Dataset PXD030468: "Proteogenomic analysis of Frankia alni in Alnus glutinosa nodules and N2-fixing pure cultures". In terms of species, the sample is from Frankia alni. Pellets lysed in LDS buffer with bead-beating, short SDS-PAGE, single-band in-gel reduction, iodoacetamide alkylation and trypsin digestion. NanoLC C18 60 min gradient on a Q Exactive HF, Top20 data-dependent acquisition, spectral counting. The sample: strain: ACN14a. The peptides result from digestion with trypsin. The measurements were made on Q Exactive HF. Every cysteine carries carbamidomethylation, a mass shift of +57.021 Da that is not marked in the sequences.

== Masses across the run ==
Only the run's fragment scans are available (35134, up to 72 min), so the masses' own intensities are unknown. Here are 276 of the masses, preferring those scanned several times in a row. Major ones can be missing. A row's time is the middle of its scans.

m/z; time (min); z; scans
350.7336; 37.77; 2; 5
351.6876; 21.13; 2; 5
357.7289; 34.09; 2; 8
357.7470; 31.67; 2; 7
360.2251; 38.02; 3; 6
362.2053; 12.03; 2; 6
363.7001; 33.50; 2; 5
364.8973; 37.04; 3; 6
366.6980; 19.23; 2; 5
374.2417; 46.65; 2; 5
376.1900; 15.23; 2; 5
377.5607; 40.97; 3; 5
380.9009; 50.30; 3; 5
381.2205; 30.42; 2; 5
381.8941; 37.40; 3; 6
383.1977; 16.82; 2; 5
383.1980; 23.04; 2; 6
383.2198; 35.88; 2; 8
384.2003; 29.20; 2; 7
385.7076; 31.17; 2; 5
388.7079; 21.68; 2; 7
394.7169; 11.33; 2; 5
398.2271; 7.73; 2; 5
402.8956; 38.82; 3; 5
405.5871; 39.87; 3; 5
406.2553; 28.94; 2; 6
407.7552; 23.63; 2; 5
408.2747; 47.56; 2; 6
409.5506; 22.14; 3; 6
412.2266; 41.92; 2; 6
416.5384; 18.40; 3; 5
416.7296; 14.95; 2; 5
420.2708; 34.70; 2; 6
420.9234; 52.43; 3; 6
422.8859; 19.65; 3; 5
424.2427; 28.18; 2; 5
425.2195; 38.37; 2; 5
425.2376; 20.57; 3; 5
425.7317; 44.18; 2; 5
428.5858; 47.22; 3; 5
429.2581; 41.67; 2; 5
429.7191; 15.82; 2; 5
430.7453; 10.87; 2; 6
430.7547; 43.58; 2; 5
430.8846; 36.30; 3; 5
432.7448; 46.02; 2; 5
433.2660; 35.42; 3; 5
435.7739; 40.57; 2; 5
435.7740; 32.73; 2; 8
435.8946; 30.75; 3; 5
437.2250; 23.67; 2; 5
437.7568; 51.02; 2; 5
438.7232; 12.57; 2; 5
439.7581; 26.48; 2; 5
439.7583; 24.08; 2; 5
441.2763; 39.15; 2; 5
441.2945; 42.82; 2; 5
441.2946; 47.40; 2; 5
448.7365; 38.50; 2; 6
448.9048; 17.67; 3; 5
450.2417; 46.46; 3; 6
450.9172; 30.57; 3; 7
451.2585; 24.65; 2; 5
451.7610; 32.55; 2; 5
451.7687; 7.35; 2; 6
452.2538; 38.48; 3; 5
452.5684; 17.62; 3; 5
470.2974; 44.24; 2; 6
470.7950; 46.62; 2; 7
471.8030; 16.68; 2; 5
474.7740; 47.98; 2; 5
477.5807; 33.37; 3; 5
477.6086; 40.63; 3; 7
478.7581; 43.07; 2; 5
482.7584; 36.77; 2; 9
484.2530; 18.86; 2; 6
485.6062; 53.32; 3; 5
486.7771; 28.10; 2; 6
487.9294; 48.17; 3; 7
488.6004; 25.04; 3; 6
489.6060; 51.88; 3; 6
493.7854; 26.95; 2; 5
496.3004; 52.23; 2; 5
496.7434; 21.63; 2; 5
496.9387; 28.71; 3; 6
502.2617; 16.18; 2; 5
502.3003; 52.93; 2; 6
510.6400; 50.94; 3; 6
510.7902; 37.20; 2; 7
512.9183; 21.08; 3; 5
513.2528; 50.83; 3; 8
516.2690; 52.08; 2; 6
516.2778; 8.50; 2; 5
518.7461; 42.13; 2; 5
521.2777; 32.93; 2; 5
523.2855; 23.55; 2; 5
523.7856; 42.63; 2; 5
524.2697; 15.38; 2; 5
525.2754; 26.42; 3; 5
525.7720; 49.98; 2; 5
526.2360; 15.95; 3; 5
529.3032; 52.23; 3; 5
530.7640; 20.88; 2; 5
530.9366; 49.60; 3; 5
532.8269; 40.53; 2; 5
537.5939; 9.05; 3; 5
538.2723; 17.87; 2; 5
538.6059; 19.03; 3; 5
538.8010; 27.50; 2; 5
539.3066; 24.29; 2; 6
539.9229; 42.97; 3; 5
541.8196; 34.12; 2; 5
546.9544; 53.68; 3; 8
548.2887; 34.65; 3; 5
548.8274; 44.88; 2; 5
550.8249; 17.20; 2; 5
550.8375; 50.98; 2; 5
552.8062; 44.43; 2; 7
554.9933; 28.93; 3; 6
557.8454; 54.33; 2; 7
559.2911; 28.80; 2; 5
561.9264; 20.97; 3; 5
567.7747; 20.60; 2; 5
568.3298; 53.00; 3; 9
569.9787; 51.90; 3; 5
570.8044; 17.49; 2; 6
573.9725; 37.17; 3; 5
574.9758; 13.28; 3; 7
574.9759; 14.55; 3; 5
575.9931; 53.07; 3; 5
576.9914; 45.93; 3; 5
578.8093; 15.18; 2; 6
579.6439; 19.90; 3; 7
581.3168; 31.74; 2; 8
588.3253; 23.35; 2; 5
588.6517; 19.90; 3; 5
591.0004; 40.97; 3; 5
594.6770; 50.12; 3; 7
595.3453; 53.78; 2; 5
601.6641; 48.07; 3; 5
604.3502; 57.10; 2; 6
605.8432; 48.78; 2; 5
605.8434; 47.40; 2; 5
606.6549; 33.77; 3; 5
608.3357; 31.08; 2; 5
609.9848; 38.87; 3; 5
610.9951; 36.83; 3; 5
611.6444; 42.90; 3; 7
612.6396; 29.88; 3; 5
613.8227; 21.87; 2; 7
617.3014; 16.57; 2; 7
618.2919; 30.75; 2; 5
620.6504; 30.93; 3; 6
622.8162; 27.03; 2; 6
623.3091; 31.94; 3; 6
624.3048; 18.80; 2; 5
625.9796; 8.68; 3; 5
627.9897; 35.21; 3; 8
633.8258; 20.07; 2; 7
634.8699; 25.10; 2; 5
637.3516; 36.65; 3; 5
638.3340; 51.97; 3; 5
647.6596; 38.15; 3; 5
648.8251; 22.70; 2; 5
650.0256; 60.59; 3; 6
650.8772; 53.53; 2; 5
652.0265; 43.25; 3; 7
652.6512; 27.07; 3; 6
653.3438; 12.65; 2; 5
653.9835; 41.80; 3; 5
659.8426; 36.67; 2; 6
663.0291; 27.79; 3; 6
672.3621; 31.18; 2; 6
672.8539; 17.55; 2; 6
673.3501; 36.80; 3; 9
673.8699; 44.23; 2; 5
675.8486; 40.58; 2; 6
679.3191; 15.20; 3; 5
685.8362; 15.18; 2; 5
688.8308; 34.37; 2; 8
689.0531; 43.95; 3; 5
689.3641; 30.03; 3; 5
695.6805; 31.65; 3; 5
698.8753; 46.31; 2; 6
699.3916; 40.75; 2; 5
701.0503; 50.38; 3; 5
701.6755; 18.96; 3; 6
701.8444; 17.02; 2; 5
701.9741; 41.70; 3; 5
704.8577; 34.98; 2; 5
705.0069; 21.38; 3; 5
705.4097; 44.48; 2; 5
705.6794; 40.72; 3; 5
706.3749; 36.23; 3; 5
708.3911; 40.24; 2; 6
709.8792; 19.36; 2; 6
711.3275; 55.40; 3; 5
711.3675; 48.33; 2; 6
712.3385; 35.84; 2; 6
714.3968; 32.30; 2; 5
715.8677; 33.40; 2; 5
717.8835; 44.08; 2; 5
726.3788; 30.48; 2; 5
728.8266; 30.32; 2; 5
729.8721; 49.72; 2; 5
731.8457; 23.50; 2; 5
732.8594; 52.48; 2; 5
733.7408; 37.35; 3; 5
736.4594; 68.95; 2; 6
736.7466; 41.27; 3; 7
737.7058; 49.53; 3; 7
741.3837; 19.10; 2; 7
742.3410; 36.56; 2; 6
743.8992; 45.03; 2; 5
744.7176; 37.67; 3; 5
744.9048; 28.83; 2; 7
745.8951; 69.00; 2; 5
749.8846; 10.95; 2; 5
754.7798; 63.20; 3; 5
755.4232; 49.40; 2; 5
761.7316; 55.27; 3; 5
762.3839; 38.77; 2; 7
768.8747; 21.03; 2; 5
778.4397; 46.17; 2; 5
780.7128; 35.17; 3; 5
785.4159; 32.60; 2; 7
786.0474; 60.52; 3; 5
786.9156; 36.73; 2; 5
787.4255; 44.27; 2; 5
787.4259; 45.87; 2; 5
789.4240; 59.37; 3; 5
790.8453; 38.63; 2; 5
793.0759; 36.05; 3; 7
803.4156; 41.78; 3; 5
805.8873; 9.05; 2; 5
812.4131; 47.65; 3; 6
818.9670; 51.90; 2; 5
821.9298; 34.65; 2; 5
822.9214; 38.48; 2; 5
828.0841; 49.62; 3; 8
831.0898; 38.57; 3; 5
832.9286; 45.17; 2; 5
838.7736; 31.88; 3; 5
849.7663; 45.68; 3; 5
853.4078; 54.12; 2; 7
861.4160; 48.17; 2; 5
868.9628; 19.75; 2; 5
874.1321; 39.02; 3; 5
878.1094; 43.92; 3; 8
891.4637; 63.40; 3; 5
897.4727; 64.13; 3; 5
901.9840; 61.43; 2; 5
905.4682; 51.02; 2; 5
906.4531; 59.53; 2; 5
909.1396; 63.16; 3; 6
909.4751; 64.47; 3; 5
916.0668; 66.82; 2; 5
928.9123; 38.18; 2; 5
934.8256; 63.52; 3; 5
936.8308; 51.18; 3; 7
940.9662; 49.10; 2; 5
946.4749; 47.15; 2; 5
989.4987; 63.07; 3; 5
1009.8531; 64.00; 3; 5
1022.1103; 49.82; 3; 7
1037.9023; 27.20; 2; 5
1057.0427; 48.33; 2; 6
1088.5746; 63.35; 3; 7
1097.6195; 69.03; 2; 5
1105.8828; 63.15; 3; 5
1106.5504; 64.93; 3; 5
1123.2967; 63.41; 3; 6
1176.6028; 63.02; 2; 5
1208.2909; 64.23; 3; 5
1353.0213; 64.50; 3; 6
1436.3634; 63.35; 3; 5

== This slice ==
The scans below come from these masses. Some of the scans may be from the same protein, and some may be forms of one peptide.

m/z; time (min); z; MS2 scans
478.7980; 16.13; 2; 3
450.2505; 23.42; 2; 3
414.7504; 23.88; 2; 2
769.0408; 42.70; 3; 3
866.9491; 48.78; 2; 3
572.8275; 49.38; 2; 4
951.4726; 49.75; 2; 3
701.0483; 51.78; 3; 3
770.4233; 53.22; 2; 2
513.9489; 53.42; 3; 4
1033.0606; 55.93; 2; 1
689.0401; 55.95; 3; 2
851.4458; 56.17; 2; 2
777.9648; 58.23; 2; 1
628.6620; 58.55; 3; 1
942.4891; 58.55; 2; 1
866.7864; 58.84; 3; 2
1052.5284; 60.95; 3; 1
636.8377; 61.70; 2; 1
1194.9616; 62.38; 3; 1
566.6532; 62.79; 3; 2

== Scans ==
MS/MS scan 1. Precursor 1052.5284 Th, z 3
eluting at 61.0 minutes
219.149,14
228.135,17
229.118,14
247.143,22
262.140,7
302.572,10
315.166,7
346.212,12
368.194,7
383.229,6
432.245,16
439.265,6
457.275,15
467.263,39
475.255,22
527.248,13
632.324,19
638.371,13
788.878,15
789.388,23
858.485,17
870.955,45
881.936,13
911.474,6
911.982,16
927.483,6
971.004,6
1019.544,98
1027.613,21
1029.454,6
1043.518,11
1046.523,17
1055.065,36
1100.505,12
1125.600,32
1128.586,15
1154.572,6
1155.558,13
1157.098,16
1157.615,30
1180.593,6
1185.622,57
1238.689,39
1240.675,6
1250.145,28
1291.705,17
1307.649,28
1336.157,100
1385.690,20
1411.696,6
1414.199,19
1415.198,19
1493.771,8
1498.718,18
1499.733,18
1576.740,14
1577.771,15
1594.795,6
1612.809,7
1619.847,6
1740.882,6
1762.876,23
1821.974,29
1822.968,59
Fragment assignments:
m/z 228.14: b3
m/z 229.12: LD internal
m/z 262.14: y2
m/z 315.17: GTGV internal
m/z 368.19: b5-H2O
m/z 432.25: y4
m/z 467.26: b6-H2O
m/z 632.32: y6
m/z 858.49: y8
m/z 870.96: y16 2+
m/z 971.00: y18 2+
m/z 1019.54: y19 2+
m/z 1029.45: b12-H2O
m/z 1046.52: p-H2O 3+
m/z 1055.07: y20 2+
m/z 1100.51: b13-H2O
m/z 1128.59: y21 2+
m/z 1157.10: y22 2+
m/z 1185.62: y23 2+
m/z 1250.15: y24 2+
m/z 1307.65: y25 2+
m/z 1336.16: y26 2+
m/z 1385.69: y27 2+
m/z 1414.20: y28 2+
m/z 1740.88: y16
Proposed sequence: GLGTGVGDEGGFAPSLPTNRDALDLIAEAVDK
Assignment confidence: 99%

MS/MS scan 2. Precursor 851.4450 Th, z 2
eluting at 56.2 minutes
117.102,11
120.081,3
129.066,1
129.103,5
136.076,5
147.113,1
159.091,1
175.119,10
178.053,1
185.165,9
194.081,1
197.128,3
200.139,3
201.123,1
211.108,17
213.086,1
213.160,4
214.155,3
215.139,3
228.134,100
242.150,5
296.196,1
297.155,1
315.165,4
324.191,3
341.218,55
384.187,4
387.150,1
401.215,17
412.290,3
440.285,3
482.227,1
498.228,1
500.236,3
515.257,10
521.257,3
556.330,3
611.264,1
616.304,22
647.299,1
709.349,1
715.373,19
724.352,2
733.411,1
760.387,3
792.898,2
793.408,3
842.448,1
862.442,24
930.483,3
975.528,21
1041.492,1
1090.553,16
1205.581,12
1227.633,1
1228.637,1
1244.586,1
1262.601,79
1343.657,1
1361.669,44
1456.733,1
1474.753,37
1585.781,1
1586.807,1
Fragment assignments:
m/z 120.08: imm F
m/z 175.12: y1
m/z 185.17: LV-CO internal
m/z 200.14: a2
m/z 201.12: VT internal
m/z 211.11: b2-NH3
m/z 213.16: LV internal
m/z 214.16: QL-CO internal
m/z 228.13: b2
m/z 242.15: QL internal
m/z 297.16: VTN-H2O internal
m/z 315.17: VTN internal
m/z 324.19: b3-NH3
m/z 341.22: b3
m/z 384.19: y3-NH3
m/z 387.15: VGDD internal
m/z 401.22: y3
m/z 412.29: a4
m/z 440.29: b4
m/z 498.23: y4-NH3
m/z 515.26: y4
m/z 616.30: y5
m/z 709.35: b7-H2O
m/z 715.37: y6
m/z 792.90: y14-H2O 2+
m/z 862.44: y7
m/z 975.53: y8
m/z 1090.55: y9
m/z 1205.58: y10
m/z 1244.59: y11-H2O
m/z 1262.60: y11
m/z 1343.66: y12-H2O
m/z 1361.67: y12
m/z 1456.73: y13-H2O
m/z 1474.75: y13
m/z 1585.78: y14-NH3
Proposed sequence: VQLVGDDLFVTNPER
Assignment confidence: 99%

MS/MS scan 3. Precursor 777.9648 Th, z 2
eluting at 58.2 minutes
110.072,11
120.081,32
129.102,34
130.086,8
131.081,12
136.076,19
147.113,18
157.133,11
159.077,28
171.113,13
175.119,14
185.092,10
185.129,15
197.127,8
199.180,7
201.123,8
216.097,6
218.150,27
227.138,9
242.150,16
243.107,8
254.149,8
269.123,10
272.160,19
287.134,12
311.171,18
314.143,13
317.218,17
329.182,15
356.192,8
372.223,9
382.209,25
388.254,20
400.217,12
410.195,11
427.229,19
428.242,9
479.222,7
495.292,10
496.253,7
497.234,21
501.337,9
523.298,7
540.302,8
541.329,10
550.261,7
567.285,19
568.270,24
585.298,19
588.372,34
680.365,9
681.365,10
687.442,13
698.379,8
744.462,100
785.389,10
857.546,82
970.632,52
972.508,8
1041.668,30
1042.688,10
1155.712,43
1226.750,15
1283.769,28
Fragment assignments:
m/z 129.10: y1-H2O
m/z 130.09: y1-NH3
m/z 131.08: a2
m/z 147.11: y1
m/z 157.13: AL-CO internal
m/z 159.08: b2
m/z 171.11: LG internal
m/z 185.13: AL internal
m/z 201.12: y2-NH3
m/z 218.15: y2
m/z 242.15: ALG internal
m/z 243.11: GAN internal
m/z 254.15: b3-H2O
m/z 272.16: b3
m/z 311.17: b4-H2O
m/z 314.14: GANA internal
m/z 317.22: y3
m/z 329.18: b4
m/z 356.19: LGAN internal
m/z 372.22: a5
m/z 382.21: b5-H2O
m/z 388.25: y4
m/z 400.22: b5
m/z 496.25: b6-H2O
m/z 497.23: b6-NH3
m/z 501.34: y5
m/z 567.29: b7-H2O
m/z 568.27: b7-NH3
m/z 585.30: b7
m/z 588.37: y6
m/z 680.37: b8-H2O
m/z 681.37: b8-NH3
m/z 687.44: y7
m/z 698.38: b8
m/z 744.46: y8
m/z 857.55: y9
m/z 970.63: y10
m/z 1041.67: y11
m/z 1155.71: y12
m/z 1226.75: y13
m/z 1283.77: y14
Proposed sequence: SALGANALLGVSLAVAK
Assignment confidence: 99%

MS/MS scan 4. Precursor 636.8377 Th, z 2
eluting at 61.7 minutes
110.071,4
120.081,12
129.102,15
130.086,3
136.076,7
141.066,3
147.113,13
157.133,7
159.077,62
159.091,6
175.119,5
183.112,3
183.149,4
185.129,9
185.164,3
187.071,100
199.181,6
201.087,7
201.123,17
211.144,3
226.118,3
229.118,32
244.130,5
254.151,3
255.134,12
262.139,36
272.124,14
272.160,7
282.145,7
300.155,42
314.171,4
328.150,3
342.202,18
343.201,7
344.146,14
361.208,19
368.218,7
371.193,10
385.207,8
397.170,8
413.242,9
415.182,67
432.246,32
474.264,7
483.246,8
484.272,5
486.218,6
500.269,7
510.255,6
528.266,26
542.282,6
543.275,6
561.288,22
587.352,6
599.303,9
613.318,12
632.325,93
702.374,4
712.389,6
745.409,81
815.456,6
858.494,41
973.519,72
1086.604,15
Relative to scan 1, this peptide measures about 1882.90 Da lighter. Shared peaks include that scan's y2, y4, y6 and y8.
Fragment assignments:
m/z 129.10: y1-H2O
m/z 130.09: y1-NH3
m/z 147.11: y1
m/z 157.13: AL-CO internal
m/z 159.08: a2
m/z 185.13: AL internal
m/z 187.07: b2
m/z 201.09: AE internal
m/z 201.12: LD-CO internal
m/z 229.12: LD internal
m/z 244.13: y2-H2O
m/z 262.14: y2
m/z 272.12: AEA internal
m/z 272.16: a3
m/z 282.15: b3-H2O
m/z 300.16: b3
m/z 314.17: IAE internal
m/z 342.20: LDL internal
m/z 343.20: y3-H2O
m/z 361.21: y3
m/z 371.19: AEAV internal
m/z 385.21: IAEA internal
m/z 397.17: b4-H2O
m/z 413.24: ALDL internal
m/z 415.18: b4
m/z 432.25: y4
m/z 500.27: a5
m/z 510.26: b5-H2O
m/z 528.27: b5
m/z 543.28: y5-H2O
m/z 561.29: y5
m/z 632.33: y6
m/z 712.39: b7
m/z 745.41: y7
m/z 858.49: y8
m/z 973.52: y9
m/z 1086.60: y10
Proposed sequence: DALDLIAEAVDK
Assignment confidence: 99%

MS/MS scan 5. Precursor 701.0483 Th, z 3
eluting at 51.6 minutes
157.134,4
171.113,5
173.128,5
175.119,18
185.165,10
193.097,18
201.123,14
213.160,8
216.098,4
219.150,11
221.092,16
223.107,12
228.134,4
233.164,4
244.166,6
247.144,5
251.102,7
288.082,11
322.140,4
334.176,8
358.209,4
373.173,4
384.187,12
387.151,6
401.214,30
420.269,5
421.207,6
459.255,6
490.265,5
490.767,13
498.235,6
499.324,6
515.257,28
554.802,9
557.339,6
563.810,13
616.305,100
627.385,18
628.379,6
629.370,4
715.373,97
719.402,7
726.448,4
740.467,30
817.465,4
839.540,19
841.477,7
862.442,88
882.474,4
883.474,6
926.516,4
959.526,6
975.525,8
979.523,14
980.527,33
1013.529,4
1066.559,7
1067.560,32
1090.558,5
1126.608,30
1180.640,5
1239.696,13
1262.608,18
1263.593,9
Against scan 2, the neutral mass is about 399.25 Da heavier. Shared peaks include scan 2's y3, y4, y5, y6, y7, y8, y9 and y11. Moved by the same mass: that scan's b2 to 627.39 (b6 here), b3 to 740.47 (b7 here), b4 to 839.54 (b8 here).
Fragment assignments:
m/z 171.11: b2
m/z 173.13: VT-CO internal
m/z 175.12: y1
m/z 185.17: LV-CO internal
m/z 201.12: VT internal
m/z 213.16: LV internal
m/z 216.10: TN internal
m/z 219.15: FV-CO internal
m/z 228.13: VQ internal
m/z 244.17: a3
m/z 247.14: FV internal
m/z 288.08: GDD internal
m/z 384.19: y3-NH3
m/z 387.15: VGDD internal
m/z 401.21: y3
m/z 420.27: b8 2+
m/z 498.24: y4-NH3
m/z 499.32: b5
m/z 515.26: y4
m/z 554.80: b11-H2O 2+
m/z 563.81: b11 2+
m/z 616.31: y5
m/z 627.39: b6
m/z 715.37: y6
m/z 740.47: b7
m/z 839.54: b8
m/z 862.44: y7
m/z 975.53: y8
m/z 1090.56: y9
m/z 1126.61: b11
m/z 1239.70: b12
m/z 1262.61: y11
Proposed sequence: LGTKVQLVGDDLFVTNPER
Assignment confidence: 99%
Another precursor seems to contribute: GYISPYFITNPK (2+, m/z 700.37): b2 221.09, b3 334.18, y3 358.21, b4 421.21, y4 459.26, y7 882.47, y8 979.52, y9 1066.56

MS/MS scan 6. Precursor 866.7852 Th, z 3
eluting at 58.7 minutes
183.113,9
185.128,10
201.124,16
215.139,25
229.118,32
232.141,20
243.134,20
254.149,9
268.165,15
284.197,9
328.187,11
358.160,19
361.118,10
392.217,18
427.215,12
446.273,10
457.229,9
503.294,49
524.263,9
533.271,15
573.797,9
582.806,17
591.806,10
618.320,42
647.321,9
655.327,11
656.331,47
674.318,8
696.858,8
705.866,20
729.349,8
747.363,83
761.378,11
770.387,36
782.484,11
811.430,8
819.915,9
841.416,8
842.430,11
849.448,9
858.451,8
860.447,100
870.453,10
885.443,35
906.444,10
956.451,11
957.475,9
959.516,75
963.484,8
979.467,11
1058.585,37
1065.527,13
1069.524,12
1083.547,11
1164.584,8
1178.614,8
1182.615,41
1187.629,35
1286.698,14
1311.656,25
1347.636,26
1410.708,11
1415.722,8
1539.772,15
Fragment assignments:
m/z 183.11: TV-H2O internal
m/z 201.12: TV internal
m/z 215.14: a2
m/z 229.12: LD internal
m/z 232.14: y2
m/z 243.13: b2
m/z 328.19: VEV internal
m/z 358.16: EVE internal
m/z 446.27: y4
m/z 457.23: VEVE internal
m/z 503.29: y5
m/z 533.27: b10-H2O 2+
m/z 582.81: b11-H2O 2+
m/z 591.81: b11 2+
m/z 618.32: y6
m/z 647.32: b12-H2O 2+
m/z 655.33: PTVEVE internal
m/z 656.33: b12 2+
m/z 696.86: b13-H2O 2+
m/z 705.87: b13 2+
m/z 729.35: y7-H2O
m/z 747.36: y7
m/z 761.38: b14-H2O 2+
m/z 770.39: b14 2+
m/z 819.92: b15 2+
m/z 842.43: y8-H2O
m/z 860.45: y8
m/z 885.44: b8
m/z 959.52: y9
m/z 1058.59: y10
m/z 1065.53: b10-H2O
m/z 1083.55: b10
m/z 1182.62: b11
m/z 1187.63: y11
m/z 1286.70: y12
m/z 1311.66: b12
m/z 1539.77: b14
Proposed sequence: EILDSRGNPTVEVEVVLEDGTLGR picked at isotope +1
Assignment confidence: 98%

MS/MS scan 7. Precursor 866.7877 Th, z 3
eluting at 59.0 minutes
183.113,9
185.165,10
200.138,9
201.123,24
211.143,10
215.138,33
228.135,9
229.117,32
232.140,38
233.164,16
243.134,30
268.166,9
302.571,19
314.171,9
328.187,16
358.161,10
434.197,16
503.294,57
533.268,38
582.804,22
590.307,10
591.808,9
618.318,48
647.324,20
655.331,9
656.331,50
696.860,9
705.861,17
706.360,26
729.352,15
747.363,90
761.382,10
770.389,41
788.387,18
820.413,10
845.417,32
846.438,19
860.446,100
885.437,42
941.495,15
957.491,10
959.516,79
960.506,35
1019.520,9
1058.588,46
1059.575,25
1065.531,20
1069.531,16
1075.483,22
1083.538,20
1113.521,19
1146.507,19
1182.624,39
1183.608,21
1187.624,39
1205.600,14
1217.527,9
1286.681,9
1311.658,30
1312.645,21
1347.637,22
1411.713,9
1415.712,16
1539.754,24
Fragment assignments:
m/z 183.11: TV-H2O internal
m/z 201.12: TV internal
m/z 215.14: a2
m/z 229.12: LD internal
m/z 232.14: y2
m/z 243.13: b2
m/z 328.19: VEV internal
m/z 358.16: EVE internal
m/z 503.29: y5
m/z 533.27: b10-H2O 2+
m/z 582.80: b11-H2O 2+
m/z 591.81: b11 2+
m/z 618.32: y6
m/z 647.32: b12-H2O 2+
m/z 655.33: PTVEVE internal
m/z 656.33: b12 2+
m/z 696.86: b13-H2O 2+
m/z 705.86: b13 2+
m/z 706.36: b13 2+ iso1
m/z 729.35: y7-H2O
m/z 747.36: y7
m/z 761.38: b14-H2O 2+
m/z 770.39: b14 2+
m/z 860.45: y8
m/z 885.44: b8
m/z 941.50: y9-H2O
m/z 959.52: y9
m/z 1058.59: y10
m/z 1065.53: b10-H2O
m/z 1083.54: b10
m/z 1182.62: b11
m/z 1183.61: b22 2+
m/z 1187.62: y11
m/z 1286.68: y12
m/z 1311.66: b12
m/z 1415.71: y13
m/z 1539.75: b14
Proposed sequence: EILDSRGNPTVEVEVVLEDGTLGR picked at isotope +1
Assignment confidence: 98%

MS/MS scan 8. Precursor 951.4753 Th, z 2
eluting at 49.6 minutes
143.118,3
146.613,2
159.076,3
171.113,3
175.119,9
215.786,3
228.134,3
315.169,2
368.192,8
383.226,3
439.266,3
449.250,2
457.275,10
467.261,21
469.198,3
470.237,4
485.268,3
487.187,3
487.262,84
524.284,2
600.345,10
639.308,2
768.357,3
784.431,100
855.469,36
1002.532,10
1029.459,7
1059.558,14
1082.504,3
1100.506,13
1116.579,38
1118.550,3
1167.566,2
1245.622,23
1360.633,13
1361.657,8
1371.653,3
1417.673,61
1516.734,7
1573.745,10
Fragment assignments:
m/z 143.12: a2
m/z 159.08: GT internal
m/z 171.11: b2
m/z 175.12: y1
m/z 228.13: b3
m/z 368.19: b5-H2O
m/z 457.28: a6
m/z 467.26: b6-H2O
m/z 470.24: y4-NH3
m/z 485.27: b6
m/z 487.26: y4
m/z 524.28: b7-H2O
m/z 600.35: y5
m/z 639.31: b8-H2O
m/z 768.36: b9-H2O
m/z 784.43: y7
m/z 855.47: y8
m/z 1002.53: y9
m/z 1029.46: b12-H2O
m/z 1059.56: y10
m/z 1100.51: b13-H2O
m/z 1116.58: y11
m/z 1245.62: y12
m/z 1417.67: y14
m/z 1516.73: y15
m/z 1573.75: y16
Proposed sequence: GLGTGVGDEGGFAPSLPTNR
Assignment confidence: 99%

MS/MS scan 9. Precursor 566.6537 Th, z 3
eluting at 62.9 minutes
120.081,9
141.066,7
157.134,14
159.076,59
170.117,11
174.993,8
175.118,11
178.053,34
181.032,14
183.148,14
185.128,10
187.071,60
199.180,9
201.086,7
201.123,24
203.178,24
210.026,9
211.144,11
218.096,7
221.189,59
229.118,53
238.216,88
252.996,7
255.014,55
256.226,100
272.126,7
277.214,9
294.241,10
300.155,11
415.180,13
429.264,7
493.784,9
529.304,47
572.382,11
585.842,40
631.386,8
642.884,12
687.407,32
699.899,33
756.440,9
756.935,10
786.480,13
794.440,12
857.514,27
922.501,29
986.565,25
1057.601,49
Compared with scan 4, the neutral mass is about 425.28 Da heavier. Shared peaks include scan 4's b2, b3 and b4. Moved by the same mass: that scan's y1 to 572.38 (y5 here), y2 to 687.41 (y6 here), y3 to 786.48 (y7 here), y4 to 857.51 (y8 here), y5 to 986.57 (y9 here).
Fragment assignments:
m/z 157.13: AL-CO internal
m/z 159.08: a2
m/z 175.12: y1
m/z 185.13: AL internal
m/z 187.07: b2
m/z 201.09: AE internal
m/z 201.12: LD-CO internal
m/z 229.12: LD internal
m/z 272.13: AEA internal
m/z 300.16: b3
m/z 415.18: b4
m/z 429.26: y8 2+
m/z 493.78: y9 2+
m/z 529.30: y10 2+
m/z 572.38: y5
m/z 585.84: y11 2+
m/z 687.41: y6
m/z 699.90: y13 2+
m/z 756.44: y14 2+
m/z 786.48: y7
m/z 857.51: y8
m/z 986.57: y9
m/z 1057.60: y10
Proposed sequence: DALDLIAEAVDKVGLR
Assignment confidence: 99%

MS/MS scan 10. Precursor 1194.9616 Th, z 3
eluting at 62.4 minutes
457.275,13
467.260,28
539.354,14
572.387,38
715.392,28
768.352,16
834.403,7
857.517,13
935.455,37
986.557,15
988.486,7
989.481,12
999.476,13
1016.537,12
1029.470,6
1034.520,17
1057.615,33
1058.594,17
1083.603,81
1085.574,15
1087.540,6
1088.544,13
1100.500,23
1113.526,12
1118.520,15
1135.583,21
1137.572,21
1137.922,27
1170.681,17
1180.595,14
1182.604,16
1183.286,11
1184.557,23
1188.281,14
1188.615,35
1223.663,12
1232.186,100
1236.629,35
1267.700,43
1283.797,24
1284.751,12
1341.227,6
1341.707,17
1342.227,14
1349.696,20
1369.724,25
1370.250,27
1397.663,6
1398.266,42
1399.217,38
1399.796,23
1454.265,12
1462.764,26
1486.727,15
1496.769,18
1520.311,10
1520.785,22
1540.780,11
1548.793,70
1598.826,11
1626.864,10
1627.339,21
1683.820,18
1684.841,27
Fragment assignments:
m/z 467.26: b6-H2O
m/z 572.39: y5
m/z 768.35: b9-H2O
m/z 857.52: y8
m/z 986.56: y9
m/z 1029.47: b12-H2O
m/z 1057.62: y10
m/z 1083.60: y20 2+
m/z 1100.50: b13-H2O
m/z 1118.52: b13
m/z 1170.68: y11
m/z 1188.28: p-H2O 3+
m/z 1188.62: p-NH3 3+
m/z 1223.66: y23-NH3 2+
m/z 1232.19: y23 2+
m/z 1267.70: y24 2+
m/z 1341.23: y25 2+
m/z 1369.72: y26 2+
m/z 1397.66: b16-H2O
m/z 1398.27: y27 2+
m/z 1454.27: y28-NH3 2+
m/z 1462.76: y28 2+
m/z 1520.31: y29 2+
m/z 1548.79: y30 2+
m/z 1626.86: y32 2+
Proposed sequence: GLGTGVGDEGGFAPSLPTNRDALDLIAEAVDKVGLR picked at isotope +2
Assignment confidence: 90%

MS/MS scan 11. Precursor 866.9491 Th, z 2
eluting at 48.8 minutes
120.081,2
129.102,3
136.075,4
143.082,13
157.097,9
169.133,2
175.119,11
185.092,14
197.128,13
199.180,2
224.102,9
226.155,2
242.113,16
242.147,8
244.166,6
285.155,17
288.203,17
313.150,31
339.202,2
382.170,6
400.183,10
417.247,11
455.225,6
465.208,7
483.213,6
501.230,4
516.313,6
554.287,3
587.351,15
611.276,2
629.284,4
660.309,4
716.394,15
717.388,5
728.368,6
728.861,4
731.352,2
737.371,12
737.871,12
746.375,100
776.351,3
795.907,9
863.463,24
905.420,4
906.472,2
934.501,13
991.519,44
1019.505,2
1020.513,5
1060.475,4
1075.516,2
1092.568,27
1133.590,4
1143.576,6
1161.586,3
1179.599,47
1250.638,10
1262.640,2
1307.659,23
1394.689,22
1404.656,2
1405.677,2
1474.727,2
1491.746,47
Fragment assignments:
m/z 120.08: imm F
m/z 143.08: b2
m/z 157.10: PS-CO internal
m/z 169.13: VP-CO internal
m/z 175.12: y1
m/z 185.09: PS internal
m/z 197.13: VP internal
m/z 224.10: PSG-H2O internal
m/z 242.11: PSG internal
m/z 242.15: b3
m/z 288.20: y2
m/z 313.15: PSGA internal
m/z 339.20: b4
m/z 400.18: PSGAS internal
m/z 417.25: y3
m/z 501.23: PSGAST internal
m/z 516.31: y4
m/z 554.29: b7
m/z 587.35: y5
m/z 716.39: y6
m/z 737.37: y15-H2O 2+
m/z 737.87: y15-H2O 2+ iso1
m/z 746.38: y15 2+
m/z 795.91: y16 2+
m/z 863.46: y7
m/z 934.50: y8
m/z 991.52: y9
m/z 1092.57: y10
m/z 1161.59: y11-H2O
m/z 1179.60: y11
m/z 1250.64: y12
m/z 1307.66: y13
m/z 1394.69: y14
m/z 1474.73: y15-NH3
m/z 1491.75: y15
Proposed sequence: AAVPSGASTGAFEAVELR
Assignment confidence: 99%

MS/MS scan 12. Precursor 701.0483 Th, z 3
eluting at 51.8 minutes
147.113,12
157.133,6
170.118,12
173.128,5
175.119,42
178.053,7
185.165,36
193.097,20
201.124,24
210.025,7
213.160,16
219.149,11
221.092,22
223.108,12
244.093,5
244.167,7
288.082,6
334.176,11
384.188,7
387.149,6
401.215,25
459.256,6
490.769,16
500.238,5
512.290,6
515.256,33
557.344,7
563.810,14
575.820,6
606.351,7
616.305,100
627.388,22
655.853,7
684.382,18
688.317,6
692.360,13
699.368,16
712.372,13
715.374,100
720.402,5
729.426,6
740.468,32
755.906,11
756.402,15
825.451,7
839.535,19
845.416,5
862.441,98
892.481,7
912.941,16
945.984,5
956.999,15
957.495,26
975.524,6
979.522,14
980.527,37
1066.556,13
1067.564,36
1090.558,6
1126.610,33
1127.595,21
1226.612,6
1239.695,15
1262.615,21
Same precursor as scan 5 and at about the same time. Recurring here: scan 5's y1, y3, y4, y5, y6, y7, y8 and y9.
Fragment assignments:
m/z 173.13: VT-CO internal
m/z 175.12: y1
m/z 185.17: LV-CO internal
m/z 201.12: VT internal
m/z 213.16: LV internal
m/z 244.17: a3
m/z 288.08: GDD internal
m/z 384.19: y3-NH3
m/z 387.15: VGDD internal
m/z 401.22: y3
m/z 515.26: y4
m/z 563.81: b11 2+
m/z 616.31: y5
m/z 627.39: b6
m/z 715.37: y6
m/z 740.47: b7
m/z 839.54: b8
m/z 845.42: y7-NH3
m/z 862.44: y7
m/z 957.50: y17-NH3 2+
m/z 975.52: y8
m/z 1090.56: y9
m/z 1126.61: b11
m/z 1239.70: b12
Proposed sequence: LGTKVQLVGDDLFVTNPER
Assignment confidence: 99%
Another precursor seems to contribute: GYISPYFITNPK (2+, m/z 700.37): y1 147.11, b2 221.09, b3 334.18, y4 459.26, y8 979.52, y9 1066.56

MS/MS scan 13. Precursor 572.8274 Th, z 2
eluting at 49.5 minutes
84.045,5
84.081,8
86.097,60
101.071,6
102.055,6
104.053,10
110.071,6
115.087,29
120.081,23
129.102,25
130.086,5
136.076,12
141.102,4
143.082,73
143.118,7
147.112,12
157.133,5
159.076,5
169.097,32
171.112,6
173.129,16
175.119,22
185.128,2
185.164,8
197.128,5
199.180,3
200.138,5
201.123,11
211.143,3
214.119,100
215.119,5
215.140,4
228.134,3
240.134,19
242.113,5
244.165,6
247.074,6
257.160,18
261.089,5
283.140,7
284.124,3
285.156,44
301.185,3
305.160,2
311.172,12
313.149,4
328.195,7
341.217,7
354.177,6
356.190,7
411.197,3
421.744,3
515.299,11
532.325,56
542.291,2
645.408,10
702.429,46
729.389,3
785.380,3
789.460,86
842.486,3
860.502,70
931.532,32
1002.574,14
Fragment assignments:
m/z 86.10: imm L/I
m/z 115.09: a2
m/z 120.08: imm F
m/z 143.08: b2
m/z 143.12: GL-CO internal
m/z 159.08: AS internal
m/z 171.11: GL internal
m/z 175.12: y1
m/z 211.14: LP internal
m/z 214.12: b3
m/z 215.12: b3 iso1
m/z 257.16: a4
m/z 285.16: b4
m/z 305.16: y2-NH3
m/z 328.20: a5
m/z 356.19: b5
m/z 421.74: y8-H2O 2+
m/z 515.30: y4-NH3
m/z 532.33: y4
m/z 645.41: y5
m/z 702.43: y6
m/z 789.46: y7
m/z 842.49: y8-H2O
m/z 860.50: y8
m/z 931.53: y9
m/z 1002.57: y10
Proposed sequence: AAAAASGLPLFR
Assignment confidence: 99%

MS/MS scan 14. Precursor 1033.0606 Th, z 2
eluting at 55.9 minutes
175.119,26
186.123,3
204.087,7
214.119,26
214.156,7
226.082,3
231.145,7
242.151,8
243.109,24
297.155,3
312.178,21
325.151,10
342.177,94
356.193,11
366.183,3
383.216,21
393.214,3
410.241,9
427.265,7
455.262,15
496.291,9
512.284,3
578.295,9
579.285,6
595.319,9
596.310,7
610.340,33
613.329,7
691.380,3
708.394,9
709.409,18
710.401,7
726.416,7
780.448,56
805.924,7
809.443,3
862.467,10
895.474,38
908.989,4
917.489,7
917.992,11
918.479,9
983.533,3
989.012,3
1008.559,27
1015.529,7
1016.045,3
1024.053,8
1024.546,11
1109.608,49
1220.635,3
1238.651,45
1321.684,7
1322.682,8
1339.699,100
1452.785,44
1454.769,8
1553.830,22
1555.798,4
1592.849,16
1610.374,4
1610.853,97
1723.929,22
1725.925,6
Fragment assignments:
m/z 175.12: y1
m/z 186.12: a2
m/z 214.12: b2
m/z 214.16: QI-CO internal
m/z 242.15: QI internal
m/z 243.11: NQ internal
m/z 312.18: y2
m/z 325.15: b3-NH3
m/z 342.18: b3
m/z 356.19: NQI internal
m/z 383.22: y3
m/z 427.27: a4
m/z 455.26: b4
m/z 512.28: b5
m/z 595.32: b6-H2O
m/z 596.31: b6-NH3
m/z 610.34: y5
m/z 613.33: b6
m/z 709.41: y6
m/z 726.42: b7
m/z 780.45: y7
m/z 805.92: y15 2+
m/z 862.47: y16 2+
m/z 895.47: y8
m/z 917.49: y17-H2O 2+
m/z 917.99: y17-NH3 2+
m/z 1008.56: y9
m/z 1024.05: p-H2O 2+
m/z 1024.55: p-NH3 2+
m/z 1109.61: y10
m/z 1220.64: y11-H2O
m/z 1238.65: y11
m/z 1321.68: y12-H2O
m/z 1322.68: y12-NH3
m/z 1339.70: y12
m/z 1452.79: y13
m/z 1553.83: y14
m/z 1592.85: y15-H2O
m/z 1610.85: y15
m/z 1723.93: y16
Proposed sequence: VNQIGTLTETLDAVNLAHR
Assignment confidence: 99%

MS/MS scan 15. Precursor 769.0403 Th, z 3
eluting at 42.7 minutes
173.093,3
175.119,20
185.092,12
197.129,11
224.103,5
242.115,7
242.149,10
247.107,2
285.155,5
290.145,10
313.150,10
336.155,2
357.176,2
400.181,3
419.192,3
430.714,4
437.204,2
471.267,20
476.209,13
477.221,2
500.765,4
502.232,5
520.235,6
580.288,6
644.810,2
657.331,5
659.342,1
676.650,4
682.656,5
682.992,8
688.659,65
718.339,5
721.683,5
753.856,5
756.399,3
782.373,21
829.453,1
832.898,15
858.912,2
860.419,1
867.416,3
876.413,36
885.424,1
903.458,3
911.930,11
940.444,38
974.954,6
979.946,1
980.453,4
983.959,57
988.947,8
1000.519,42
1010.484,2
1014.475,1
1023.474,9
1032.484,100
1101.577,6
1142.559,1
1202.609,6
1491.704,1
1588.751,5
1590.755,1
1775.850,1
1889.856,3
Relative to scan 11, this peptide measures about 572.22 Da heavier. Shared peaks include scan 11's b3 and y1. Shifted by that mass, divided by the ion's charge: that scan's y2 to 860.42 (y7 here), y15 2+ to 1032.48 (y20 2+ here).
Fragment assignments:
m/z 175.12: y1
m/z 185.09: PS internal
m/z 197.13: VP internal
m/z 224.10: PSG-H2O internal
m/z 242.12: PSG internal
m/z 242.15: b3
m/z 290.15: y2
m/z 313.15: PSGA internal
m/z 400.18: PSGAS internal
m/z 419.19: y3
m/z 430.71: y7 2+
m/z 476.21: y4
m/z 580.29: y10 2+
m/z 644.81: y11 2+
m/z 688.66: y20 3+
m/z 718.34: y12 2+
m/z 721.68: y21 3+
m/z 753.86: y13 2+
m/z 782.37: y14 2+
m/z 832.90: y15 2+
m/z 860.42: y7
m/z 876.41: y16 2+
m/z 911.93: y17 2+
m/z 940.44: y18 2+
m/z 974.95: y19-H2O 2+
m/z 983.96: y19 2+
m/z 1023.47: y20-H2O 2+
m/z 1032.48: y20 2+
Proposed sequence: AAVPSGASTGAFEAVELRDGEDR
Assignment confidence: 99%

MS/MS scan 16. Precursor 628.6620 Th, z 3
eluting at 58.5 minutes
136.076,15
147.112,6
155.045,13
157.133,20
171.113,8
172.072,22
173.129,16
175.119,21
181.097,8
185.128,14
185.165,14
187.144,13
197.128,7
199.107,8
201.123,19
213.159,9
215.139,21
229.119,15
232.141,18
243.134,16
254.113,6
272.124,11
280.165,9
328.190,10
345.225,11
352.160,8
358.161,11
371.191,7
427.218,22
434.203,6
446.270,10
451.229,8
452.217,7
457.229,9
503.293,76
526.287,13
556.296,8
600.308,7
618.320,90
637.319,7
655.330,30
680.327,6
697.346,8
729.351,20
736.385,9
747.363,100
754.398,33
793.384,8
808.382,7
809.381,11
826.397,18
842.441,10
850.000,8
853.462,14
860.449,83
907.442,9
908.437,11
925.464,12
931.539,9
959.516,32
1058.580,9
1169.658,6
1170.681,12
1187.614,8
Fragment assignments:
m/z 155.05: b2-NH3
m/z 171.11: LG internal
m/z 172.07: b2
m/z 173.13: TV-CO internal
m/z 175.12: y1
m/z 181.10: PT-H2O internal
m/z 185.17: VL-CO internal
m/z 187.14: TL-CO internal
m/z 197.13: TL-H2O internal
m/z 199.11: PT internal
m/z 201.12: TV internal
m/z 213.16: VL internal
m/z 215.14: TL internal
m/z 229.12: VE internal
m/z 232.14: y2
m/z 243.13: LE internal
m/z 345.23: y3
m/z 352.16: b4-H2O
m/z 358.16: EVE internal
m/z 427.22: PTVE internal
m/z 446.27: y4
m/z 451.23: b5-H2O
m/z 452.22: b5-NH3
m/z 457.23: VEVE internal
m/z 503.29: y5
m/z 526.29: PTVEV internal
m/z 600.31: y6-H2O
m/z 618.32: y6
m/z 655.33: PTVEVE internal
m/z 680.33: b7-NH3
m/z 697.35: b7
m/z 729.35: y7-H2O
m/z 747.36: y7
m/z 808.38: b8-H2O
m/z 826.40: b8
m/z 842.44: y8-H2O
m/z 860.45: y8
m/z 908.44: b9-NH3
m/z 925.46: b9
m/z 959.52: y9
m/z 1058.58: y10
m/z 1187.61: y11
Proposed sequence: GNPTVEVEVVLEDGTLGR
Assignment confidence: 99%

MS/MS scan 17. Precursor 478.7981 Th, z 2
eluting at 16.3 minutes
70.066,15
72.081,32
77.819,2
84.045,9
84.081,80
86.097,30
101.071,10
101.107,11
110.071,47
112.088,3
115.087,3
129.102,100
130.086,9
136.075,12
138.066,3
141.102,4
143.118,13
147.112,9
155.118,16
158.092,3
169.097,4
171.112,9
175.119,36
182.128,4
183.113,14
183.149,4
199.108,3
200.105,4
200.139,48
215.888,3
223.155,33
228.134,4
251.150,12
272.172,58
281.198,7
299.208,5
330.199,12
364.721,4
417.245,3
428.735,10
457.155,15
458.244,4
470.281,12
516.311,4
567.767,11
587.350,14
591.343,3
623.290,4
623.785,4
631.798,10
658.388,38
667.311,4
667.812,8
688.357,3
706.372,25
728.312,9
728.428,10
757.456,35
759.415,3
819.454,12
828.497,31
Fragment assignments:
m/z 72.08: imm V
m/z 84.05: imm E-H2O
m/z 84.08: imm K-NH3
m/z 86.10: imm L/I
m/z 101.11: a1
m/z 112.09: imm R-NH3
m/z 158.09: y1-NH3
m/z 175.12: y1
m/z 182.13: b2-H2O
m/z 183.11: b2-NH3
m/z 200.14: b2
m/z 281.20: b3-H2O
m/z 299.21: b3
m/z 417.25: y3
m/z 470.28: p-NH3 2+
m/z 516.31: y4
m/z 587.35: y5
m/z 658.39: y6
m/z 757.46: y7
m/z 828.50: y8
Proposed sequence: KAVAAVIER
Assignment confidence: 99%

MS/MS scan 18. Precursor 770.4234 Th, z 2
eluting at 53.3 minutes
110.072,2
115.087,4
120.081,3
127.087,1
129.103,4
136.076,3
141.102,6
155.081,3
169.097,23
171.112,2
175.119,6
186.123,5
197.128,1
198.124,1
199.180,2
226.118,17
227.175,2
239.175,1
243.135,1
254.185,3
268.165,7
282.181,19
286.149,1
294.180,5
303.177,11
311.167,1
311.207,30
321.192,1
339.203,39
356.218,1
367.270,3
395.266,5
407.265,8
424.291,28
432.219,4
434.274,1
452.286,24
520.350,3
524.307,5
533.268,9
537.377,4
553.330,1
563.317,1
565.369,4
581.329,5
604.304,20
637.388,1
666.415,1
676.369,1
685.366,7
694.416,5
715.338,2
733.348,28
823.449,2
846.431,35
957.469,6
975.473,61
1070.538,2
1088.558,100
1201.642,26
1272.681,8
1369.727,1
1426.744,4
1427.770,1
Fragment assignments:
m/z 127.09: GP-CO internal
m/z 141.10: PA-CO internal
m/z 155.08: GP internal
m/z 169.10: PA internal
m/z 171.11: b2
m/z 175.12: y1
m/z 199.18: II-CO internal
m/z 226.12: GPA internal
m/z 227.18: II internal
m/z 243.14: IE internal
m/z 268.17: b3
m/z 282.18: PAI internal
m/z 286.15: y2-NH3
m/z 303.18: y2
m/z 311.21: a4
m/z 321.19: b4-H2O
m/z 339.20: b4
m/z 356.22: IIE internal
m/z 395.27: PAII internal
m/z 424.29: a5
m/z 432.22: y3
m/z 434.27: b5-H2O
m/z 452.29: b5
m/z 524.31: PAIIE internal
m/z 533.27: y4
m/z 537.38: a6
m/z 565.37: b6
m/z 604.30: y5
m/z 637.39: PAIIEL internal
m/z 666.42: a7
m/z 676.37: y12-H2O 2+
m/z 685.37: y12 2+
m/z 694.42: b7
m/z 715.34: y6-H2O
m/z 733.35: y6
m/z 846.43: y7
m/z 957.47: y8-H2O
m/z 975.47: y8
m/z 1070.54: y9-H2O
m/z 1088.56: y9
m/z 1201.64: y10
m/z 1272.68: y11
m/z 1369.73: y12
m/z 1426.74: y13
Proposed sequence: IGPAIIELEATEQR
Assignment confidence: 99%

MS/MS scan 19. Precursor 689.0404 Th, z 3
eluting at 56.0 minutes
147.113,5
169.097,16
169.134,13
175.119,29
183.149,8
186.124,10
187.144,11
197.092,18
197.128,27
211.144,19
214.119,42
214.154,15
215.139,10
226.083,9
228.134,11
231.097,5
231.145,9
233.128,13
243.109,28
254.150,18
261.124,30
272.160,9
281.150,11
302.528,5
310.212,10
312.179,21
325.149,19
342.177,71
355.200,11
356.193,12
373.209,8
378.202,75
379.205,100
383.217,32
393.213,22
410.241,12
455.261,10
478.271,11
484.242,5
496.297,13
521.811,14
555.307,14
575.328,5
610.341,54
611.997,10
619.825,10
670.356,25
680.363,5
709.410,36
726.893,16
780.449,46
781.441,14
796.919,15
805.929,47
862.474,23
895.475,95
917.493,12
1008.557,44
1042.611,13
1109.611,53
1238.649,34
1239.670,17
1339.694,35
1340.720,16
Same neutral mass as scan 14, in a different charge state and at about the same time. Shared peaks include scan 14's y7, y8, y9, y10, y11, y12, y15 2+ and y16 2+.
Fragment assignments:
m/z 175.12: y1
m/z 186.12: a2
m/z 187.14: TL-CO internal
m/z 197.09: b2-NH3
m/z 197.13: TL-H2O internal
m/z 214.12: b2
m/z 215.14: TL internal
m/z 228.13: NL internal
m/z 231.10: TE internal
m/z 243.11: NQ internal
m/z 254.15: IGT-H2O internal
m/z 272.16: IGT internal
m/z 312.18: y2
m/z 325.15: b3-NH3
m/z 342.18: b3
m/z 356.19: NQI internal
m/z 373.21: GTLT internal
m/z 383.22: y3
m/z 455.26: b4
m/z 496.30: y4
m/z 555.31: y10 2+
m/z 610.34: y5
m/z 619.83: y11 2+
m/z 670.36: y12 2+
m/z 709.41: y6
m/z 726.89: y13 2+
m/z 780.45: y7
m/z 796.92: y15-H2O 2+
m/z 805.93: y15 2+
m/z 862.47: y16 2+
m/z 895.48: y8
m/z 917.49: y17-H2O 2+
m/z 1008.56: y9
m/z 1109.61: y10
m/z 1238.65: y11
m/z 1339.69: y12
Proposed sequence: VNQIGTLTETLDAVNLAHR
Assignment confidence: 99%

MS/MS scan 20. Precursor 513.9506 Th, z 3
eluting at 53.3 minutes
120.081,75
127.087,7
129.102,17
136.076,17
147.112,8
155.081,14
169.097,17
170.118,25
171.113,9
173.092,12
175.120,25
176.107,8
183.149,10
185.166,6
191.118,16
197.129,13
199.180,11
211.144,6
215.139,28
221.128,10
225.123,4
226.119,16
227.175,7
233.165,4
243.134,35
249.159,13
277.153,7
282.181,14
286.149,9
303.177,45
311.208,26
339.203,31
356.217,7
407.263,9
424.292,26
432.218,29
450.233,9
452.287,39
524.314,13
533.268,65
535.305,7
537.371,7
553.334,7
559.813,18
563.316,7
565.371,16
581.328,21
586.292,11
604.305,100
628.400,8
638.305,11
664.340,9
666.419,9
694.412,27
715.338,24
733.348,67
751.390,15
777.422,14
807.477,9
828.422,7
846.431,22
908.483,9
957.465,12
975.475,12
Same neutral mass as scan 18, at another charge and at about the same time. Shared peaks include that scan's y1, y2, y3, y4, y5, y6, y7 and y8.
Fragment assignments:
m/z 127.09: GP-CO internal
m/z 155.08: GP internal
m/z 169.10: PA internal
m/z 171.11: b2
m/z 173.09: AT internal
m/z 175.12: y1
m/z 199.18: II-CO internal
m/z 215.14: IE-CO internal
m/z 225.12: IE-H2O internal
m/z 226.12: GPA internal
m/z 227.18: II internal
m/z 243.13: IE internal
m/z 282.18: PAI internal
m/z 286.15: y2-NH3
m/z 303.18: y2
m/z 311.21: a4
m/z 339.20: b4
m/z 356.22: IIE internal
m/z 424.29: a5
m/z 432.22: y3
m/z 452.29: b5
m/z 533.27: y4
m/z 565.37: b6
m/z 586.29: y5-H2O
m/z 604.31: y5
m/z 666.42: a7
m/z 694.41: b7
m/z 715.34: y6-H2O
m/z 733.35: y6
m/z 828.42: y7-H2O
m/z 846.43: y7
m/z 957.47: y8-H2O
m/z 975.48: y8
Proposed sequence: IGPAIIELEATEQR
Assignment confidence: 99%

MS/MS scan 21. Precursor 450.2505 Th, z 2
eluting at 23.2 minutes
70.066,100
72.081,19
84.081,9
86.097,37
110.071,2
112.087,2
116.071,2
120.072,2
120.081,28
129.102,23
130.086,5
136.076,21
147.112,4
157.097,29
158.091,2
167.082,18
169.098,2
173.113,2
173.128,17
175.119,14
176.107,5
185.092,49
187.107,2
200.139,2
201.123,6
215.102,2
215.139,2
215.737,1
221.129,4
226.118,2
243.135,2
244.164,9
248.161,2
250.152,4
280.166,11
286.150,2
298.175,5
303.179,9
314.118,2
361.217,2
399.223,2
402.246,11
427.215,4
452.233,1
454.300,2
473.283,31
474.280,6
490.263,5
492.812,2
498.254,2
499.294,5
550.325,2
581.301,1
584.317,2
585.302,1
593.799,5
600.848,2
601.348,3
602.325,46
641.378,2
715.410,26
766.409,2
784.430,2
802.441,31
Fragment assignments:
m/z 70.07: imm P
m/z 72.08: imm V
m/z 86.10: imm L/I
m/z 112.09: imm R-NH3
m/z 157.10: a2
m/z 158.09: y1-NH3
m/z 167.08: b2-H2O
m/z 173.13: SI-CO internal
m/z 175.12: y1
m/z 185.09: b2
m/z 201.12: SI internal
m/z 215.14: IE-CO internal
m/z 243.14: IE internal
m/z 280.17: b3-H2O
m/z 286.15: y3-NH3
m/z 298.18: b3
m/z 303.18: y3
m/z 399.22: a4
m/z 402.25: y4
m/z 427.22: b4
m/z 473.28: y5
m/z 498.25: b5
m/z 584.32: y6-H2O
m/z 585.30: y6-NH3
m/z 602.33: y6
m/z 715.41: y7
m/z 784.43: y8-H2O
m/z 802.44: y8
Proposed sequence: PSIEAVGAR
Assignment confidence: 99%

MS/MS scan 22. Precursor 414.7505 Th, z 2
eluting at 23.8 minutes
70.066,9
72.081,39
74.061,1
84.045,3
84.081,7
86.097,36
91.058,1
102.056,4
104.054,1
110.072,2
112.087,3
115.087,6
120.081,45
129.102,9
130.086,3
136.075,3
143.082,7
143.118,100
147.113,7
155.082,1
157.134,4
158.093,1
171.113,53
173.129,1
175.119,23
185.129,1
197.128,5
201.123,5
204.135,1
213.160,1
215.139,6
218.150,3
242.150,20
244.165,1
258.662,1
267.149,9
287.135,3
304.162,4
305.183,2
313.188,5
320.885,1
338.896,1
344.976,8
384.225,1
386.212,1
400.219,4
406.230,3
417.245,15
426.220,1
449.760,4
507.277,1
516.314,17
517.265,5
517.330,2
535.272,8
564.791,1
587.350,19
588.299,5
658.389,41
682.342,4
Relative to scan 17, the neutral mass is about 128.10 Da lighter. Recurring here: that scan's y1, y3, y4, y5 and y6. Shifted by that mass: scan 17's b3 to 171.11 (b2 here).
Fragment assignments:
m/z 72.08: imm V
m/z 84.05: imm E-H2O
m/z 86.10: imm L/I
m/z 102.06: imm E
m/z 112.09: imm R-NH3
m/z 115.09: AA-CO internal
m/z 143.08: AA internal
m/z 143.12: a2
m/z 158.09: y1-NH3
m/z 171.11: b2
m/z 175.12: y1
m/z 213.16: VI internal
m/z 242.15: b3
m/z 258.66: y4 2+
m/z 287.14: y2-NH3
m/z 304.16: y2
m/z 313.19: b4
m/z 400.22: y3-NH3
m/z 417.25: y3
m/z 516.31: y4
m/z 587.35: y5
m/z 658.39: y6
Proposed sequence: AVAAVIER
Assignment confidence: 99%

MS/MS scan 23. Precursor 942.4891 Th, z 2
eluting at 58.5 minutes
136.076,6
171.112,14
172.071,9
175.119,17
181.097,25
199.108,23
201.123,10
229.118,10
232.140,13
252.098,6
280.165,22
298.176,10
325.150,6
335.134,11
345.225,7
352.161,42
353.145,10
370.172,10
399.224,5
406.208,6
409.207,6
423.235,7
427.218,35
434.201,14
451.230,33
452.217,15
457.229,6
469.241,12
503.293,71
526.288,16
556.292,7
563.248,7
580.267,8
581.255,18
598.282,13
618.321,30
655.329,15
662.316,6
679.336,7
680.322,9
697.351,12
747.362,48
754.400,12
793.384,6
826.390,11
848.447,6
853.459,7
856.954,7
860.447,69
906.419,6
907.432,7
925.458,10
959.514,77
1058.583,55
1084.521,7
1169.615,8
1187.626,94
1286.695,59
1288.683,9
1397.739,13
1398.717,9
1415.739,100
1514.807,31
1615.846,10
The same neutral mass as scan 16, at another charge and at about the same time. Shared peaks include that scan's y3, y5, y6, y7, y8, y9, y10 and y11.
Fragment assignments:
m/z 171.11: LG internal
m/z 172.07: b2
m/z 175.12: y1
m/z 181.10: PT-H2O internal
m/z 199.11: PT internal
m/z 201.12: TV internal
m/z 229.12: VE internal
m/z 232.14: y2
m/z 252.10: b3-NH3
m/z 280.17: PTV-H2O internal
m/z 298.18: PTV internal
m/z 345.23: y3
m/z 352.16: b4-H2O
m/z 353.15: b4-NH3
m/z 370.17: b4
m/z 427.22: PTVE internal
m/z 451.23: b5-H2O
m/z 452.22: b5-NH3
m/z 457.23: VEVE internal
m/z 469.24: b5
m/z 503.29: y5
m/z 526.29: PTVEV internal
m/z 580.27: b6-H2O
m/z 581.26: b6-NH3
m/z 598.28: b6
m/z 618.32: y6
m/z 655.33: PTVEVE internal
m/z 679.34: b7-H2O
m/z 680.32: b7-NH3
m/z 697.35: b7
m/z 747.36: y7
m/z 826.39: b8
m/z 848.45: y16-NH3 2+
m/z 856.95: y16 2+
m/z 860.45: y8
m/z 925.46: b9
m/z 959.51: y9
m/z 1058.58: y10
m/z 1169.62: y11-H2O
m/z 1187.63: y11
m/z 1286.70: y12
m/z 1398.72: y13-NH3
m/z 1415.74: y13
m/z 1514.81: y14
m/z 1615.85: y15
Proposed sequence: GNPTVEVEVVLEDGTLGR
Assignment confidence: 99%

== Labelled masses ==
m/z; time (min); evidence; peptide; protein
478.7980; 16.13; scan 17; KAVAAVIER; eno
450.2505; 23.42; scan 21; PSIEAVGAR; eno
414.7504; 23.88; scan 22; AVAAVIER; eno
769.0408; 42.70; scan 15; AAVPSGASTGAFEAVELRDGEDR; eno
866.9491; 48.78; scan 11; AAVPSGASTGAFEAVELR; eno
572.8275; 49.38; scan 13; AAAAASGLPLFR; eno
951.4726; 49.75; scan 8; GLGTGVGDEGGFAPSLPTNR; eno
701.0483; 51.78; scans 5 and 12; LGTKVQLVGDDLFVTNPER; eno
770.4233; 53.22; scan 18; IGPAIIELEATEQR; eno
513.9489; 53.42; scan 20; IGPAIIELEATEQR; eno
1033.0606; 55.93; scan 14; VNQIGTLTETLDAVNLAHR; eno
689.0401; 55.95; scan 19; VNQIGTLTETLDAVNLAHR; eno
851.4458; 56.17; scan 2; VQLVGDDLFVTNPER; eno
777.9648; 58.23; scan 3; SALGANALLGVSLAVAK; eno
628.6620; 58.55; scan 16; GNPTVEVEVVLEDGTLGR; eno
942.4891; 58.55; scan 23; GNPTVEVEVVLEDGTLGR; eno
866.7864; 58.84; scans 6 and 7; EILDSRGNPTVEVEVVLEDGTLGR picked at isotope +1; eno
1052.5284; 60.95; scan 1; GLGTGVGDEGGFAPSLPTNRDALDLIAEAVDK; eno
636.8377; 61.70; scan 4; DALDLIAEAVDK; eno
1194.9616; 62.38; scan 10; GLGTGVGDEGGFAPSLPTNRDALDLIAEAVDKVGLR picked at isotope +2; eno
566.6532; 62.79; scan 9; DALDLIAEAVDKVGLR; eno

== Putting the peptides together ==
- Scans 1, 2, 3, 4, 5, 6, 7, 8, 9, 10, 11, 12, 13, 14, 15, 16, 17, 18, 19, 20, 21, 22 and 23: 18 peptides of Enolase (eno, Q0RCG8). These scans cover residues 2-57, 65-87, 103-131, 196-231, 300-318 and 335-353 of its 427 residues.